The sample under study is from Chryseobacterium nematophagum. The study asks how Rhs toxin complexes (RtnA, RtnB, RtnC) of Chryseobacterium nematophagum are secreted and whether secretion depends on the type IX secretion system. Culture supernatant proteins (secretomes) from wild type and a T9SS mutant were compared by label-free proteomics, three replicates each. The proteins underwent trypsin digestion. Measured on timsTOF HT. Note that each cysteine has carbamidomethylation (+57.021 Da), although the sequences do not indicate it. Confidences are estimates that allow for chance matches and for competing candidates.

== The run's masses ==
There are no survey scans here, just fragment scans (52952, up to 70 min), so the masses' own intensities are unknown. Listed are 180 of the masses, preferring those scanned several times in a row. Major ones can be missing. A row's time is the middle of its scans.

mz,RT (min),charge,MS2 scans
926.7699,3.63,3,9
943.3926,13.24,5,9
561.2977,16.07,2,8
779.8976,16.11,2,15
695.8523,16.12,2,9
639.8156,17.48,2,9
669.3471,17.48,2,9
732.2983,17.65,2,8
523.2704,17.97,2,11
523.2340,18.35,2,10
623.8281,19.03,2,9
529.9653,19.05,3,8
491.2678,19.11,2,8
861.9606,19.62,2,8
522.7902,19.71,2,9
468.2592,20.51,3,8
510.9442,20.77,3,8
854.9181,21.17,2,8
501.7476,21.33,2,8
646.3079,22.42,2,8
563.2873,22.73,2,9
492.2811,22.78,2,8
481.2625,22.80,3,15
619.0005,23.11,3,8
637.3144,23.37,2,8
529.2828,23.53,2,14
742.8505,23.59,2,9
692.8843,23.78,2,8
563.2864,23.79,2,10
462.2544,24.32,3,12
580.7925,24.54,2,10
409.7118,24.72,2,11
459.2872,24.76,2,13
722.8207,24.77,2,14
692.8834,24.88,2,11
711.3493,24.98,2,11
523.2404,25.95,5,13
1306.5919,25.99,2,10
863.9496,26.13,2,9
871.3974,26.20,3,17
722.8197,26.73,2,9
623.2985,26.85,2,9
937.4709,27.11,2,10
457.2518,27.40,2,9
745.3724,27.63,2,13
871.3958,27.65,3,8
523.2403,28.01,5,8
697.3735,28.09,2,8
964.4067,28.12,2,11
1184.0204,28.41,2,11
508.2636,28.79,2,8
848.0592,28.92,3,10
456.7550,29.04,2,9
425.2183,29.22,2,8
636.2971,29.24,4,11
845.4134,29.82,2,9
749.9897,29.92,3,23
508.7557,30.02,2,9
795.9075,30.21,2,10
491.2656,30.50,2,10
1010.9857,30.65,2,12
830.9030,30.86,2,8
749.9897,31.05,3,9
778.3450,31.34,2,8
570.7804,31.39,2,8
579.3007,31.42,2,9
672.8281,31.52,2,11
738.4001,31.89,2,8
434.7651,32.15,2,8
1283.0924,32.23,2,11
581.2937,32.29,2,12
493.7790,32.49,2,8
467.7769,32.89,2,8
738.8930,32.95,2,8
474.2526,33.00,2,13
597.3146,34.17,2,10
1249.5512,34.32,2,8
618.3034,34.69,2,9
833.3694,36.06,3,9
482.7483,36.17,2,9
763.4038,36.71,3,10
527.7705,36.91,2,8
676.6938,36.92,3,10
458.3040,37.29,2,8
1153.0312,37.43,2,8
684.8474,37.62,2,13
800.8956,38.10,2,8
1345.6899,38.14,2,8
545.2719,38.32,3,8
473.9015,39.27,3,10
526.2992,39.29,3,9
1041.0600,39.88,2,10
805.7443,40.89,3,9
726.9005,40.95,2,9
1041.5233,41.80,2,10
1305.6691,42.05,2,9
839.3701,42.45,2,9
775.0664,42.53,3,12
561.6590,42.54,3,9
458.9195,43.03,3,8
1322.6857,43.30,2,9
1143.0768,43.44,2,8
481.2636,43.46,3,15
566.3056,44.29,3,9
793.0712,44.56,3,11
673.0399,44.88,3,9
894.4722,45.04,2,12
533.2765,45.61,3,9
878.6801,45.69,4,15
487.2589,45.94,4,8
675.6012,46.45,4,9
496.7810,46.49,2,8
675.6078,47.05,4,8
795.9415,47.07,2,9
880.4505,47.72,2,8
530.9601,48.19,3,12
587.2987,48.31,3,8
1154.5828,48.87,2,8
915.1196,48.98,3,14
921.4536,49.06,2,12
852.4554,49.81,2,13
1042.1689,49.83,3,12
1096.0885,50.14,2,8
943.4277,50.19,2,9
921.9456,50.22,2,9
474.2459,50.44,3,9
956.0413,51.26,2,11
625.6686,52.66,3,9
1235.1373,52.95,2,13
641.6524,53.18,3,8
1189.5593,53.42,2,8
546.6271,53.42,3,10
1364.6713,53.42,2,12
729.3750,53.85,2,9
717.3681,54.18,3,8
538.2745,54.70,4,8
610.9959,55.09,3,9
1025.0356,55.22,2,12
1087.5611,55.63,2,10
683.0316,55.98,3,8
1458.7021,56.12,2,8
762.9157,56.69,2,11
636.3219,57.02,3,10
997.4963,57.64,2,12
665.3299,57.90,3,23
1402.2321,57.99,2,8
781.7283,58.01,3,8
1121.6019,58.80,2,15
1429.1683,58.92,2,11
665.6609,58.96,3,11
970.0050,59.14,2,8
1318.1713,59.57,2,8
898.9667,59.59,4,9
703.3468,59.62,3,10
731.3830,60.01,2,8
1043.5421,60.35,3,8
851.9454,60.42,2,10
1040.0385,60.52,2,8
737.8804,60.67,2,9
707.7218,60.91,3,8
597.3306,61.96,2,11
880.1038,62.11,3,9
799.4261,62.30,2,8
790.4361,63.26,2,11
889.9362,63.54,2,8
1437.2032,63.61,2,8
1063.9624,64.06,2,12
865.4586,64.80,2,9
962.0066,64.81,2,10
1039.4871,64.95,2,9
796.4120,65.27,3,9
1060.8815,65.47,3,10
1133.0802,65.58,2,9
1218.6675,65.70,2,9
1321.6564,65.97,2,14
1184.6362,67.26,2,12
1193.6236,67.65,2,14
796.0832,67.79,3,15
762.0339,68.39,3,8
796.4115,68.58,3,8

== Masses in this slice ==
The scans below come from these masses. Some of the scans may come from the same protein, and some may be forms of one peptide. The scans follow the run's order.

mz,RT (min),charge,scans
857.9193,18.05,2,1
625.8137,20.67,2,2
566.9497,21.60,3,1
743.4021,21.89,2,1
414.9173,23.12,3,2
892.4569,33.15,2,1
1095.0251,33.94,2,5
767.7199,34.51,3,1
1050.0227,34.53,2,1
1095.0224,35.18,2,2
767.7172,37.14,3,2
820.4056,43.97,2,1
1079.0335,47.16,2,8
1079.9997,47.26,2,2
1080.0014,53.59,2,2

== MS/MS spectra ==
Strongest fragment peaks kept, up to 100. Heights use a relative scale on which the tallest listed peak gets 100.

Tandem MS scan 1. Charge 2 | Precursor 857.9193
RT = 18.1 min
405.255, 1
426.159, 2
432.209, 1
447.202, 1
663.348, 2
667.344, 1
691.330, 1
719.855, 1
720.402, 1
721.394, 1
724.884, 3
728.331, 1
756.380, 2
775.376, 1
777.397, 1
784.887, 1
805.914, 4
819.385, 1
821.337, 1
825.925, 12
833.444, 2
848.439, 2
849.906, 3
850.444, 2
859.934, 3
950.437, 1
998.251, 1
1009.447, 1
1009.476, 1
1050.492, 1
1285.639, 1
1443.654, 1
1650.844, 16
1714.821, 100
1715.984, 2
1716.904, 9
Matched peaks: b4 = 447.20, y7 = 777.40, precursor = 1714.82
First choice: M[Oxidation]GNKFKSEQSVMGQK (confidence 0.35) / MGNKFKSEQSVM[Oxidation]GQK (confidence 0.25)
The doubt is over which residue is modified.

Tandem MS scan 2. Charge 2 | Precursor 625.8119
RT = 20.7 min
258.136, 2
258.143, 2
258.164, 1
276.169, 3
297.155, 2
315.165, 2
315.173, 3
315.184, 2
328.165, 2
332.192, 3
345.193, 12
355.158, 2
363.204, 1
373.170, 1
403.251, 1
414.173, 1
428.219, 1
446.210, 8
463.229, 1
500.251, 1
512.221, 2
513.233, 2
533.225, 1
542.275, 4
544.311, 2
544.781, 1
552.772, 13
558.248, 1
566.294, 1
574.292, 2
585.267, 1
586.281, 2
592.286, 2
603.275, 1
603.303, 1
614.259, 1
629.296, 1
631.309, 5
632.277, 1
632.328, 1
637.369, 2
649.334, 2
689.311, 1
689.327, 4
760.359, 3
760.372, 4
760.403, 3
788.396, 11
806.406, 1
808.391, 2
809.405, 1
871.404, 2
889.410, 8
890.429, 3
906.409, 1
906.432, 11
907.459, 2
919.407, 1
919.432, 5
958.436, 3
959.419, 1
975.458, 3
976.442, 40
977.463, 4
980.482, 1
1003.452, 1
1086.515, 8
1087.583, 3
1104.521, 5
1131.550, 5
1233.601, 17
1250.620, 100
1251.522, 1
Matched peaks: y2-17 = 258.14, b2-18 = 258.16, b2 = 276.17, y3-17 = 315.17, b3-17 = 328.17, y3 = 332.19, b3 = 345.19, y4-17 = 446.21, y4 = 463.23, b5-17 = 585.27, y6 = 649.33, b6 = 689.33, y7-17 = 760.37, a7 = 760.40, b7 = 788.40, y8-17 = 889.41, y8 = 906.43, b8 = 919.43, b9-18 = 958.44, b9-17 = 959.42, y9 = 975.46, b9 = 976.44, b10-18 = 1086.52, b10 = 1104.52, precursor = 1250.62
First choice: FKS[Dehydrated]EQSVMGQK (confidence 0.85)

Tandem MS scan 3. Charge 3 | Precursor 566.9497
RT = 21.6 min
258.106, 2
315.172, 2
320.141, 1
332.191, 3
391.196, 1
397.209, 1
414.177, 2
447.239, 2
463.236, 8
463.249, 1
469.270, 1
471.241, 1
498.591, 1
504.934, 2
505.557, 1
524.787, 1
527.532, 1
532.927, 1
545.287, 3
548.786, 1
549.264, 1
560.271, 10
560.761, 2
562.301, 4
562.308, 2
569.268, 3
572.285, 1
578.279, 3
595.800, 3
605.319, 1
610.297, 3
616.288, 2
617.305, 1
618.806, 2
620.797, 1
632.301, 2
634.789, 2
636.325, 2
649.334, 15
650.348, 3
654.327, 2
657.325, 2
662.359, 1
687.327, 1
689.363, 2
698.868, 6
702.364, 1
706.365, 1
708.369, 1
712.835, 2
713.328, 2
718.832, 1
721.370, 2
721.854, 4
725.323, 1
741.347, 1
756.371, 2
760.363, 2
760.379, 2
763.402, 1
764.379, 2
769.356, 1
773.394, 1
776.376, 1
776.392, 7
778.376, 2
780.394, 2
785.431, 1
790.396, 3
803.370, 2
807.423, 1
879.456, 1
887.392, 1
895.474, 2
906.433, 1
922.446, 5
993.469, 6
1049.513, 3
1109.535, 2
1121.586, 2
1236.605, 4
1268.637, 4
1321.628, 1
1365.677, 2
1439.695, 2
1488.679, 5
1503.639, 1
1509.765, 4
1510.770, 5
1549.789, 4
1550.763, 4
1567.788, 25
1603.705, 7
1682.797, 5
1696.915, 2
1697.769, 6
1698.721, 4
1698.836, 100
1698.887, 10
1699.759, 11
Compared with scan 2, this peptide measures about 448.22 Da heavier. Shared peaks include that scan's y3, y4, y6 and y8. Shifted by that mass: scan 2's b7 to 1236.61 (b11 here).
Matched peaks: y3-17 = 315.17, y3 = 332.19, b7^2 = 397.21, b4-17 = 414.18, int GNKF = 447.24, y4 = 463.24, b5-18 = 560.27, b10-17^2 = 560.76, y5 = 562.30, b10^2 = 569.27, b5 = 578.28, b11-17^2 = 610.30, b11^2 = 618.81, y6-17 = 632.30, y6 = 649.33, y12^2 = 698.87, b6 = 706.37, b13^2 = 712.84, y7-17 = 760.36, b7-17 = 776.38, y8 = 906.43, b8 = 922.45, y9 = 993.47, b11 = 1236.61, y11 = 1268.64, y13 = 1510.77, y14-18 = 1549.79, y14-17 = 1550.76, y14 = 1567.79, precursor = 1698.84
First choice: MGNKFKSEQSVMGQK (confidence 0.99)

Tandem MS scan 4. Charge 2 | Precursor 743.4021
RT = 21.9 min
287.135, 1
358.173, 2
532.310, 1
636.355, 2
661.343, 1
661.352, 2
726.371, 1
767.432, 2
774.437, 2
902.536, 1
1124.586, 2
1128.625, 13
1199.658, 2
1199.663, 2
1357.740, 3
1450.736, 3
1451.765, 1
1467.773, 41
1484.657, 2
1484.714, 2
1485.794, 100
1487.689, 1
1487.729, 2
Matched peaks: b3 = 287.14, b4 = 358.17, y5 = 532.31, b13-18^2 = 661.34, y6 = 661.35, y7 = 774.44, y8 = 902.54, b11 = 1124.59, y10 = 1128.63, y11 = 1199.66, y13 = 1357.74, precursor = 1485.79
First choice: QSAAPEKIEAVQSK (confidence 0.99)

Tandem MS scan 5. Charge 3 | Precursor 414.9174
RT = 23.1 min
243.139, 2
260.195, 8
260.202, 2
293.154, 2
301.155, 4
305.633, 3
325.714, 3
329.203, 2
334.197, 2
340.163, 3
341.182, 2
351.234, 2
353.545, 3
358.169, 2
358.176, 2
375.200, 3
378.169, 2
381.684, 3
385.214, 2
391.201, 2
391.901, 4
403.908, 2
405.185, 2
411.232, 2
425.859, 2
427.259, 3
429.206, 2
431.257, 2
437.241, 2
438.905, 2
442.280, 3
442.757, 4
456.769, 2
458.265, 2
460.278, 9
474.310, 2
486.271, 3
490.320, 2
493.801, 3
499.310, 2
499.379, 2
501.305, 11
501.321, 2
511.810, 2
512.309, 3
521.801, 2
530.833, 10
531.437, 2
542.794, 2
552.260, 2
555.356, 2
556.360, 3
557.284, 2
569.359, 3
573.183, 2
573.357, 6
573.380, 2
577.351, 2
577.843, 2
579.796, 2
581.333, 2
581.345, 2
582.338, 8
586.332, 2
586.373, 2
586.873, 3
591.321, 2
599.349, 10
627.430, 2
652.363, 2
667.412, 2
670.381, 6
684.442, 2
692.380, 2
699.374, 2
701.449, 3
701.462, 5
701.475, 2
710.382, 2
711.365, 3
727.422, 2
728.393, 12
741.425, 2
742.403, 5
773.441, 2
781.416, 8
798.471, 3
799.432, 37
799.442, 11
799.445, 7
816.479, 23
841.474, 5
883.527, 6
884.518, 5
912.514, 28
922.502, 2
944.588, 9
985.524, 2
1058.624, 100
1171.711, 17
Matched peaks: y2 = 260.20, y6^2 = 351.23, y10^3 = 353.55, b5 = 427.26, b9^2 = 456.77, y4 = 460.28, y9^2 = 501.31, y5-18 = 555.36, y5 = 573.36, y11-18^2 = 577.35, y11-17^2 = 577.84, b7 = 670.38, y6-17 = 684.44, y6 = 701.46, y7-18 = 798.47, y7-17 = 799.45, y7 = 816.48, a9 = 884.52, b9 = 912.51, y8 = 944.59, y10 = 1058.62, y11 = 1171.71
First choice: ALGGKDKLEAIK (confidence 0.99)

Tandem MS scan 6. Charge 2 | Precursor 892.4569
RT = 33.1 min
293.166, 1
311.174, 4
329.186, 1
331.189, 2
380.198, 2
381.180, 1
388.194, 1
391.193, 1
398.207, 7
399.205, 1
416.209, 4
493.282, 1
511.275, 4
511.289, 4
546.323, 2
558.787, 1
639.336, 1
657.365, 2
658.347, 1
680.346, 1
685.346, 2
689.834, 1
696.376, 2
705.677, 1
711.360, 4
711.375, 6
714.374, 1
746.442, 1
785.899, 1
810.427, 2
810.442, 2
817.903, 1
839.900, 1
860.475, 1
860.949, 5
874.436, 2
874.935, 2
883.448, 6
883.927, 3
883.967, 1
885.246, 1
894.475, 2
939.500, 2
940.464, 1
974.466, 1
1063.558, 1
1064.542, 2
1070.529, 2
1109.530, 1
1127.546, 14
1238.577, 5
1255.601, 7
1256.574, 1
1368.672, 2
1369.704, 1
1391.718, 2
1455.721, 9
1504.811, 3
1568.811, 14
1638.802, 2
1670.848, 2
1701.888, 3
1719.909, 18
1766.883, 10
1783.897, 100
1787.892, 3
Matched peaks: b3-18 = 311.17, b3 = 329.19, b4-18 = 398.21, b4 = 416.21, b5-18 = 511.29, b6-18 = 639.34, b6 = 657.37, b7-18 = 696.38, y6 = 711.38, b7 = 714.37, y7-64 = 746.44, y7 = 810.44, precursor-18^2 = 883.45, precursor-17^2 = 883.93, y8 = 939.50, b9 = 974.47, y9 = 1070.53, y10-18 = 1109.53, y10 = 1127.55, y11-17 = 1238.58, y11 = 1255.60, y12 = 1368.67, y13-64 = 1391.72, y13 = 1455.72, y14-64 = 1504.81, y14 = 1568.81, precursor = 1783.90
First choice: NTLSLQGMEVSM[Oxidation]TTKK (confidence 0.99)

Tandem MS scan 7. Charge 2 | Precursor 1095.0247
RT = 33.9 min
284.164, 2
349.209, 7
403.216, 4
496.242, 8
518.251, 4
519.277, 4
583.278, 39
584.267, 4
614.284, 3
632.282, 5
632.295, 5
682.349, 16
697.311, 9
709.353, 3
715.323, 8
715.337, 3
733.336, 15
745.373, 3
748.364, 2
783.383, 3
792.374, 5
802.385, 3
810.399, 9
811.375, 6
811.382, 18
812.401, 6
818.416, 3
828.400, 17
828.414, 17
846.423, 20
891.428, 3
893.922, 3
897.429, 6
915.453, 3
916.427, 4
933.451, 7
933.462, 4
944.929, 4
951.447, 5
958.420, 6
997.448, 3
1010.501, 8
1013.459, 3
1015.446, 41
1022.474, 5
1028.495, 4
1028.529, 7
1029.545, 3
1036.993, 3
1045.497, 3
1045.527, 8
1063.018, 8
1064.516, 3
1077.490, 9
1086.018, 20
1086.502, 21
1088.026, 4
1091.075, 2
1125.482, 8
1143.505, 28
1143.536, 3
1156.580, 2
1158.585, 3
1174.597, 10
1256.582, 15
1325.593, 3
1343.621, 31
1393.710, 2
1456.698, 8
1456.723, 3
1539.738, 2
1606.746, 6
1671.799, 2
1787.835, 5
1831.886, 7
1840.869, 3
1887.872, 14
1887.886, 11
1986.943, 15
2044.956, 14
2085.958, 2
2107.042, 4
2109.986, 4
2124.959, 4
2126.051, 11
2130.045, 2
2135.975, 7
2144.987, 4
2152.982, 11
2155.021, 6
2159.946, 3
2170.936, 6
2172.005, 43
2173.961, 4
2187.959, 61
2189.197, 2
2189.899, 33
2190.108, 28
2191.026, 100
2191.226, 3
Matched peaks: b3-18 = 284.16, y3 = 349.21, b4 = 403.22, y4 = 496.24, b5 = 518.25, y5-64 = 519.28, y5 = 583.28, b6-18 = 614.28, b6 = 632.30, y6 = 682.35, b7-18 = 715.32, b7 = 733.34, y7 = 811.38, b8-18 = 828.41, b8 = 846.42, y16^2 = 893.92, b9-18 = 915.45, b9-17 = 916.43, b9 = 933.45, y9-64 = 951.45, y8 = 958.42, y9-18 = 997.45, y9 = 1015.45, b10-18 = 1028.53, precursor-64^2 = 1063.02, precursor-18^2 = 1086.02, precursor-17^2 = 1086.50, y10-18 = 1125.48, y10 = 1143.51, b11-18 = 1156.58, b11 = 1174.60, y11 = 1256.58, y12-18 = 1325.59, y12 = 1343.62, y13 = 1456.70, y14-18 = 1539.74, b15 = 1606.75, y15 = 1671.80, y17 = 1887.87, y18 = 1986.94
First choice: TTVTDNTLSLQGM[Oxidation]EVSM[Oxidation]TTK (confidence 0.99)

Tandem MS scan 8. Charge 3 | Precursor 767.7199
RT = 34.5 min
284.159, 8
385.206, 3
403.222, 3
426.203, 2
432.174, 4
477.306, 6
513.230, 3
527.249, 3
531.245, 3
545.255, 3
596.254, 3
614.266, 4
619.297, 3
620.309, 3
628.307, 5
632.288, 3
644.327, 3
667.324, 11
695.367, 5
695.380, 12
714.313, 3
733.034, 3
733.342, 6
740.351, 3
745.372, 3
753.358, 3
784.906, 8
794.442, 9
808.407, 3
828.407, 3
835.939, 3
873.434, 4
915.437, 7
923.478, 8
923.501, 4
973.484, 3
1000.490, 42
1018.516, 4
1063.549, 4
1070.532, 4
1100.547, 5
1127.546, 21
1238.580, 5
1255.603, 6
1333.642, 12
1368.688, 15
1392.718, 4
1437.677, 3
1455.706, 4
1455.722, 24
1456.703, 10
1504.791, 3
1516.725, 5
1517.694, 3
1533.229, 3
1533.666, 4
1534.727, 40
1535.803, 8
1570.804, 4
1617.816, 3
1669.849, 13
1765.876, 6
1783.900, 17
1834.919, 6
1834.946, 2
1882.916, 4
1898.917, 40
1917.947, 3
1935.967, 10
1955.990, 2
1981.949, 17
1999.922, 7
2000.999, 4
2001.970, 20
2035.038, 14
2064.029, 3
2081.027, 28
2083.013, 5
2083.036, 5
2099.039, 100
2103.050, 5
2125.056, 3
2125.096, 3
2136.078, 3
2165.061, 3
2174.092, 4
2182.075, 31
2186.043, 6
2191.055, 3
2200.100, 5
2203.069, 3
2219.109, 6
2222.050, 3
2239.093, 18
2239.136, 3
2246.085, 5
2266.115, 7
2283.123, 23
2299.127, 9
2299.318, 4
Against scan 7, this peptide measures about 112.10 Da heavier. The peaks in common include that scan's b4, b6 and b7. Moved by the same mass: that scan's y5 to 695.38 (y6 here), y6 to 794.44 (y7 here), y7 to 923.48 (y8 here), y8 to 1070.53 (y9 here), y9 to 1127.55 (y10 here).
Matched peaks: b3-18 = 284.16, b4-18 = 385.21, b4 = 403.22, int TDNT = 432.17, y4 = 477.31, y9-17^2 = 527.25, y11-18^2 = 619.30, y11^2 = 628.31, b6 = 632.29, y18^3 = 667.32, y6 = 695.38, b7 = 733.34, y14^2 = 784.91, y7 = 794.44, b8-18 = 828.41, b9-18 = 915.44, y8 = 923.48, y18^2 = 1000.49, y10-64 = 1063.55, y9 = 1070.53, y20^2 = 1100.55, y10 = 1127.55, y11-17 = 1238.58, y11 = 1255.60, y12 = 1368.69, y13 = 1455.72, y15 = 1669.85, y16-18 = 1765.88, y16 = 1783.90, y17-64 = 1834.92, y17 = 1898.92, y18-64 = 1935.97, y18-18 = 1981.95, y19-64 = 2035.04, y19-18 = 2081.03, y19 = 2099.04, y20-64 = 2136.08, y20-18 = 2182.08, y20 = 2200.10
First choice: TTVTDNTLSLQGM[Oxidation]EVSMTTKK (confidence 0.99)

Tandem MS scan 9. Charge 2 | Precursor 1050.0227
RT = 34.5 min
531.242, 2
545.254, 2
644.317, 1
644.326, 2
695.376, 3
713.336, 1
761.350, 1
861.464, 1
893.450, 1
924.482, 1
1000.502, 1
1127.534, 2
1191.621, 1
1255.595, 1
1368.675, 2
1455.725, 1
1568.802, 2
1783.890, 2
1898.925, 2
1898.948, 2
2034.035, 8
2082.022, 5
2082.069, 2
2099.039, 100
Compared with scan 8, this peptide measures about 202.11 Da lighter. Shared peaks include that scan's y6, y10, y11, y12, y13, y16, y17 and y18^2. Moved by the same mass: that scan's b7 to 531.24 (b5 here).
Matched peaks: b5 = 531.24, b6 = 644.33, y6 = 695.38, b7-18 = 713.34, y18^2 = 1000.50, y10 = 1127.53, y11 = 1255.60, y12 = 1368.68, y13 = 1455.73, y14 = 1568.80, y16 = 1783.89, y17 = 1898.93, precursor = 2099.04
First choice: VTDNTLSLQGM[Oxidation]EVSMTTKK (confidence 0.85)

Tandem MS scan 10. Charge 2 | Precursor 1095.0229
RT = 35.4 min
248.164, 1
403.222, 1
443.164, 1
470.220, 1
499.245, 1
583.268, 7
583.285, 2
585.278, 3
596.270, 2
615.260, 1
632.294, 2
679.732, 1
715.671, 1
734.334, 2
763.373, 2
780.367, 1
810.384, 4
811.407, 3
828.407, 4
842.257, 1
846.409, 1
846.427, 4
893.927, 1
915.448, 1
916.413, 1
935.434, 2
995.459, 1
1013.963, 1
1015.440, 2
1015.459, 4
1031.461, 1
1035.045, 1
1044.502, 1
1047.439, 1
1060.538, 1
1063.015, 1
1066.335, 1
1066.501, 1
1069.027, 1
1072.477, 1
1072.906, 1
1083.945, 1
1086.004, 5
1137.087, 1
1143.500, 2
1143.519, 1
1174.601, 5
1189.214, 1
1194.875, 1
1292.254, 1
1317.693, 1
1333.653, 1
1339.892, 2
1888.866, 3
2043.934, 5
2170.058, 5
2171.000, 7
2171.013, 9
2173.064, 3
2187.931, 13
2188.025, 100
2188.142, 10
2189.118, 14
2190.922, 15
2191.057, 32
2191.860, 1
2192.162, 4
Same precursor as scan 7, but 2 min later. Shared peaks include scan 7's b4, b6, b8, b11, y5, y9, y10 and y16^2.
Matched peaks: y2 = 248.16, b4 = 403.22, y5 = 583.27, b6-17 = 615.26, b6 = 632.29, y7 = 811.41, b8-18 = 828.41, b8 = 846.43, y16^2 = 893.93, b9-18 = 915.45, b9-17 = 916.41, y17-18^2 = 935.43, y9 = 1015.44, y19^2 = 1044.50, precursor-18^2 = 1086.00, y10 = 1143.50, b11 = 1174.60
First choice: TTVTDNTLSLQGM[Oxidation]EVSM[Oxidation]TTK (confidence 0.90)

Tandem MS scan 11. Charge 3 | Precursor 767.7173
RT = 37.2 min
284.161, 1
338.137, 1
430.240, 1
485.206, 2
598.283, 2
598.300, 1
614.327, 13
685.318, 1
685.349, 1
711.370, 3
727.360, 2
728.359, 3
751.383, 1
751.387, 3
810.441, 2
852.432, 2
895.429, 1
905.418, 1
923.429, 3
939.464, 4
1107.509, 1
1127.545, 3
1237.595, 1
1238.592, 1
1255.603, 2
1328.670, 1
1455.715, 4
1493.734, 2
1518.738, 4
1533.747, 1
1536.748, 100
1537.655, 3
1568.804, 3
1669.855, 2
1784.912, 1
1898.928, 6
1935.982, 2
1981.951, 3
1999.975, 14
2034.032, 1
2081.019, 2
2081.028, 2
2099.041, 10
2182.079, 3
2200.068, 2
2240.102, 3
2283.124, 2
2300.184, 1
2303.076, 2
Same precursor as scan 8, but 3 min later. A modification may sit on another residue here, which would move the fragments between the two sites. Shared peaks include that scan's y10, y11, y13, y15, y17, y19 and y20.
Matched peaks: b3-18 = 284.16, y6 = 711.37, y13^2 = 728.36, y7 = 810.44, y10 = 1127.55, y11-18 = 1237.60, y11-17 = 1238.59, y11 = 1255.60, y13 = 1455.72, y14 = 1568.80, y15 = 1669.86, y17 = 1898.93, y18-64 = 1935.98, y18-18 = 1981.95, y18 = 1999.98, y19-18 = 2081.03, y19 = 2099.04, y20-18 = 2182.08, y20 = 2200.07
First choice: TTVTDNTLSLQGMEVSM[Oxidation]TTKK (confidence 0.99)

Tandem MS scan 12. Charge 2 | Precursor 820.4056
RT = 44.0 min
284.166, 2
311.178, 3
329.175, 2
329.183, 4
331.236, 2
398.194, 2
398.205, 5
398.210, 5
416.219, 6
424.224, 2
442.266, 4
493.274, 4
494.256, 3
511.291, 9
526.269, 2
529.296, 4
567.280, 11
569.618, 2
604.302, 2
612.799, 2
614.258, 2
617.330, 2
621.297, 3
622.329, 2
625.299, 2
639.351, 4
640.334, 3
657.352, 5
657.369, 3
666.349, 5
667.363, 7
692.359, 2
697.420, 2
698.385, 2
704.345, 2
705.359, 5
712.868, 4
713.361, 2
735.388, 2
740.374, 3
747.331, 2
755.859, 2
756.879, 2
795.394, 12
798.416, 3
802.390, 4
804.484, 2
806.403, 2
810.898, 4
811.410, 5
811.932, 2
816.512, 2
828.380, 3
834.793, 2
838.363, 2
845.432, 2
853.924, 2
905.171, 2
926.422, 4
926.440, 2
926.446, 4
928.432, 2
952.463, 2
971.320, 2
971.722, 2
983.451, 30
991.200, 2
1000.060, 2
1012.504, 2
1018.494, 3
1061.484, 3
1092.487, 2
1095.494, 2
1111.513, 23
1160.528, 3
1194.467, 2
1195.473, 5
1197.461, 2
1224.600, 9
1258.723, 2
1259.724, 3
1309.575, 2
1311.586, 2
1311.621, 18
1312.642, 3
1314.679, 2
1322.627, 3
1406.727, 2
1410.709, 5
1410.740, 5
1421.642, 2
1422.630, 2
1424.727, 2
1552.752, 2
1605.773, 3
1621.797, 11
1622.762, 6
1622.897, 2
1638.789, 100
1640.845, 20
Against scan 6, the neutral mass is about 144.10 Da lighter. The peaks in common include that scan's b3, b4 and b6. Shifted by that mass: scan 6's y6 to 567.28 (y5 here), y7 to 666.35 (y6 here), y8 to 795.39 (y7 here), y9 to 926.44 (y8 here), y10 to 983.45 (y9 here).
Matched peaks: b3 = 329.18, y7^2 = 398.21, b4 = 416.22, int LSLQ = 442.27, b5-18 = 511.29, b5 = 529.30, y5 = 567.28, y11^2 = 612.80, b6-18 = 639.35, b6-17 = 640.33, b6 = 657.35, y6 = 666.35, y13-17^2 = 704.35, y13^2 = 712.87, y7 = 795.39, precursor-18^2 = 811.41, b8-17 = 828.38, b8 = 845.43, y8 = 926.44, y9 = 983.45, y10 = 1111.51, y11 = 1224.60, y12 = 1311.62, y13-18 = 1406.73, y13 = 1424.73
First choice: NTLSLQGMEVSMTTK (confidence 0.99)

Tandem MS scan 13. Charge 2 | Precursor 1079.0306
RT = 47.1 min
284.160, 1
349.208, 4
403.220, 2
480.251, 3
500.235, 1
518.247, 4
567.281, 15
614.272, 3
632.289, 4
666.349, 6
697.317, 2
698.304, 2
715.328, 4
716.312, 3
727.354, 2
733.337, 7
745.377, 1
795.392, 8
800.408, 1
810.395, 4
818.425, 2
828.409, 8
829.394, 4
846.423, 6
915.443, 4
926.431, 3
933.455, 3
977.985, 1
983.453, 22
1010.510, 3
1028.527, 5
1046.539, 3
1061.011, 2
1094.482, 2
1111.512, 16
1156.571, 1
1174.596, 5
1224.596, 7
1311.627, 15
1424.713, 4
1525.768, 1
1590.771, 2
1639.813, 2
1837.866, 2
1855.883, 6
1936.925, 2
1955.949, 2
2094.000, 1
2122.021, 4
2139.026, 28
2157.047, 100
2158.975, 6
Compared with scan 10, the neutral mass is about 31.98 Da lighter. Shared peaks include that scan's b4, b6, b8 and b11. Moved by the same mass: that scan's y9 to 983.45, y10 to 1111.51.
Matched peaks: b3-18 = 284.16, y3 = 349.21, b4 = 403.22, y4 = 480.25, b5-18 = 500.24, b5 = 518.25, y5 = 567.28, b6 = 632.29, y6 = 666.35, b7-18 = 715.33, b7-17 = 716.31, b7 = 733.34, y7 = 795.39, a8 = 818.43, b8-18 = 828.41, b8-17 = 829.39, b8 = 846.42, b9-18 = 915.44, y8 = 926.43, b9 = 933.46, y18^2 = 977.99, y9 = 983.45, b10-18 = 1028.53, b10 = 1046.54, y10-17 = 1094.48, y10 = 1111.51, b11 = 1174.60, y11 = 1224.60, y12 = 1311.63, y13 = 1424.71, y14 = 1525.77, b15 = 1590.77, y15 = 1639.81, y17-18 = 1837.87, y17 = 1855.88, y18-18 = 1936.93, precursor = 2157.05
First choice: TTVTDNTLSLQGMEVSMTTK (confidence 0.99)

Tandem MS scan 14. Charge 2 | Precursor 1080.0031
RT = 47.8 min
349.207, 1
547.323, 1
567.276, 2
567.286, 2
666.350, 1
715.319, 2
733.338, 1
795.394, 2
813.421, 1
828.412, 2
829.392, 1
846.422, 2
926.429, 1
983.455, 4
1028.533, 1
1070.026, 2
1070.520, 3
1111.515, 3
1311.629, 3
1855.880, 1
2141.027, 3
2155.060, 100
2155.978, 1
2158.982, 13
Matched peaks: y3 = 349.21, y5 = 567.28, y6 = 666.35, b7 = 733.34, y7 = 795.39, b8-18 = 828.41, b8-17 = 829.39, b8 = 846.42, y8 = 926.43, y9 = 983.46, b10-18 = 1028.53, precursor-18^2 = 1070.52
First choice: TTVTDNTLSLQ[Deamidated]GMEVSMTTK via the M+1 peak (confidence 0.85)

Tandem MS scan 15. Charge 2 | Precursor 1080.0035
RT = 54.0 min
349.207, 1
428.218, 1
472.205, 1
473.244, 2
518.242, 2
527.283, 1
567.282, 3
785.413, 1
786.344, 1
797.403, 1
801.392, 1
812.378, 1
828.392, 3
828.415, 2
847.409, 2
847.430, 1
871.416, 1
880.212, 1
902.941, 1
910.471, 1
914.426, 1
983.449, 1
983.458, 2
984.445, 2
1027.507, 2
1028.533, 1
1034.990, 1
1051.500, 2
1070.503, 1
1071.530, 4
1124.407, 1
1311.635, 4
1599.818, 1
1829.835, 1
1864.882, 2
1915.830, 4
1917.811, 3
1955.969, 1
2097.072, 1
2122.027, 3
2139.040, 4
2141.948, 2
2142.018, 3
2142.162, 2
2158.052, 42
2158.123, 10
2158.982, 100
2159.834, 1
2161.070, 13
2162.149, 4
Matched peaks: y3 = 349.21, b5 = 518.24, y5 = 567.28, y15-17^2 = 812.38, b8 = 847.41, y9 = 983.46, precursor-18^2 = 1070.50, y12 = 1311.64, y18 = 1955.97
First choice: TTVTDN[Deamidated]TLSLQGMEVSMTTK via the M+1 peak (confidence 0.45)

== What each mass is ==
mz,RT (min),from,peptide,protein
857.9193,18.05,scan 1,M[Oxidation]GNKFKSEQSVMGQK (only a guess),"Outer membrane lipoprotein carrier protein LolA (A0A3M7LCP9), if the peptide is right"
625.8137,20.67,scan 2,FKS[Dehydrated]EQSVMGQK,Outer membrane lipoprotein carrier protein LolA (A0A3M7LCP9)
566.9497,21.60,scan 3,MGNKFKSEQSVMGQK,Outer membrane lipoprotein carrier protein LolA (A0A3M7LCP9)
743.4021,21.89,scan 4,QSAAPEKIEAVQSK,Outer membrane lipoprotein carrier protein LolA (A0A3M7LCP9)
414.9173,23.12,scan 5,ALGGKDKLEAIK,Outer membrane lipoprotein carrier protein LolA (A0A3M7LCP9)
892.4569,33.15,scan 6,NTLSLQGMEVSM[Oxidation]TTKK,Outer membrane lipoprotein carrier protein LolA (A0A3M7LCP9)
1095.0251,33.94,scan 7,TTVTDNTLSLQGM[Oxidation]EVSM[Oxidation]TTK,Outer membrane lipoprotein carrier protein LolA (A0A3M7LCP9)
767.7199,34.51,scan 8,TTVTDNTLSLQGM[Oxidation]EVSMTTKK,Outer membrane lipoprotein carrier protein LolA (A0A3M7LCP9)
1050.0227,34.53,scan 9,VTDNTLSLQGM[Oxidation]EVSMTTKK,Outer membrane lipoprotein carrier protein LolA (A0A3M7LCP9)
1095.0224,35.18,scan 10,TTVTDNTLSLQGM[Oxidation]EVSM[Oxidation]TTK,Outer membrane lipoprotein carrier protein LolA (A0A3M7LCP9)
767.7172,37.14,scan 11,TTVTDNTLSLQGMEVSM[Oxidation]TTKK,Outer membrane lipoprotein carrier protein LolA (A0A3M7LCP9)
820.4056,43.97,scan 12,NTLSLQGMEVSMTTK,Outer membrane lipoprotein carrier protein LolA (A0A3M7LCP9)
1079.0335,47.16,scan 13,TTVTDNTLSLQGMEVSMTTK,Outer membrane lipoprotein carrier protein LolA (A0A3M7LCP9)
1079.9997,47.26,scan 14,TTVTDNTLSLQ[Deamidated]GMEVSMTTK via the M+1 peak,Outer membrane lipoprotein carrier protein LolA (A0A3M7LCP9)
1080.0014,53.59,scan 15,TTVTDN[Deamidated]TLSLQGMEVSMTTK via the M+1 peak (only a guess),"Outer membrane lipoprotein carrier protein LolA (A0A3M7LCP9), if the peptide is right"

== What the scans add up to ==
- Scans 2, 3, 4, 5, 6, 7, 8, 9, 10, 11, 12, 13 and 14: 9 peptides of Outer membrane lipoprotein carrier protein LolA (D1632_06185, A0A3M7LCP9). These scans cover residues 22-35 and 48-95 of its 227 residues. Scans 1 and 15 may belong here too.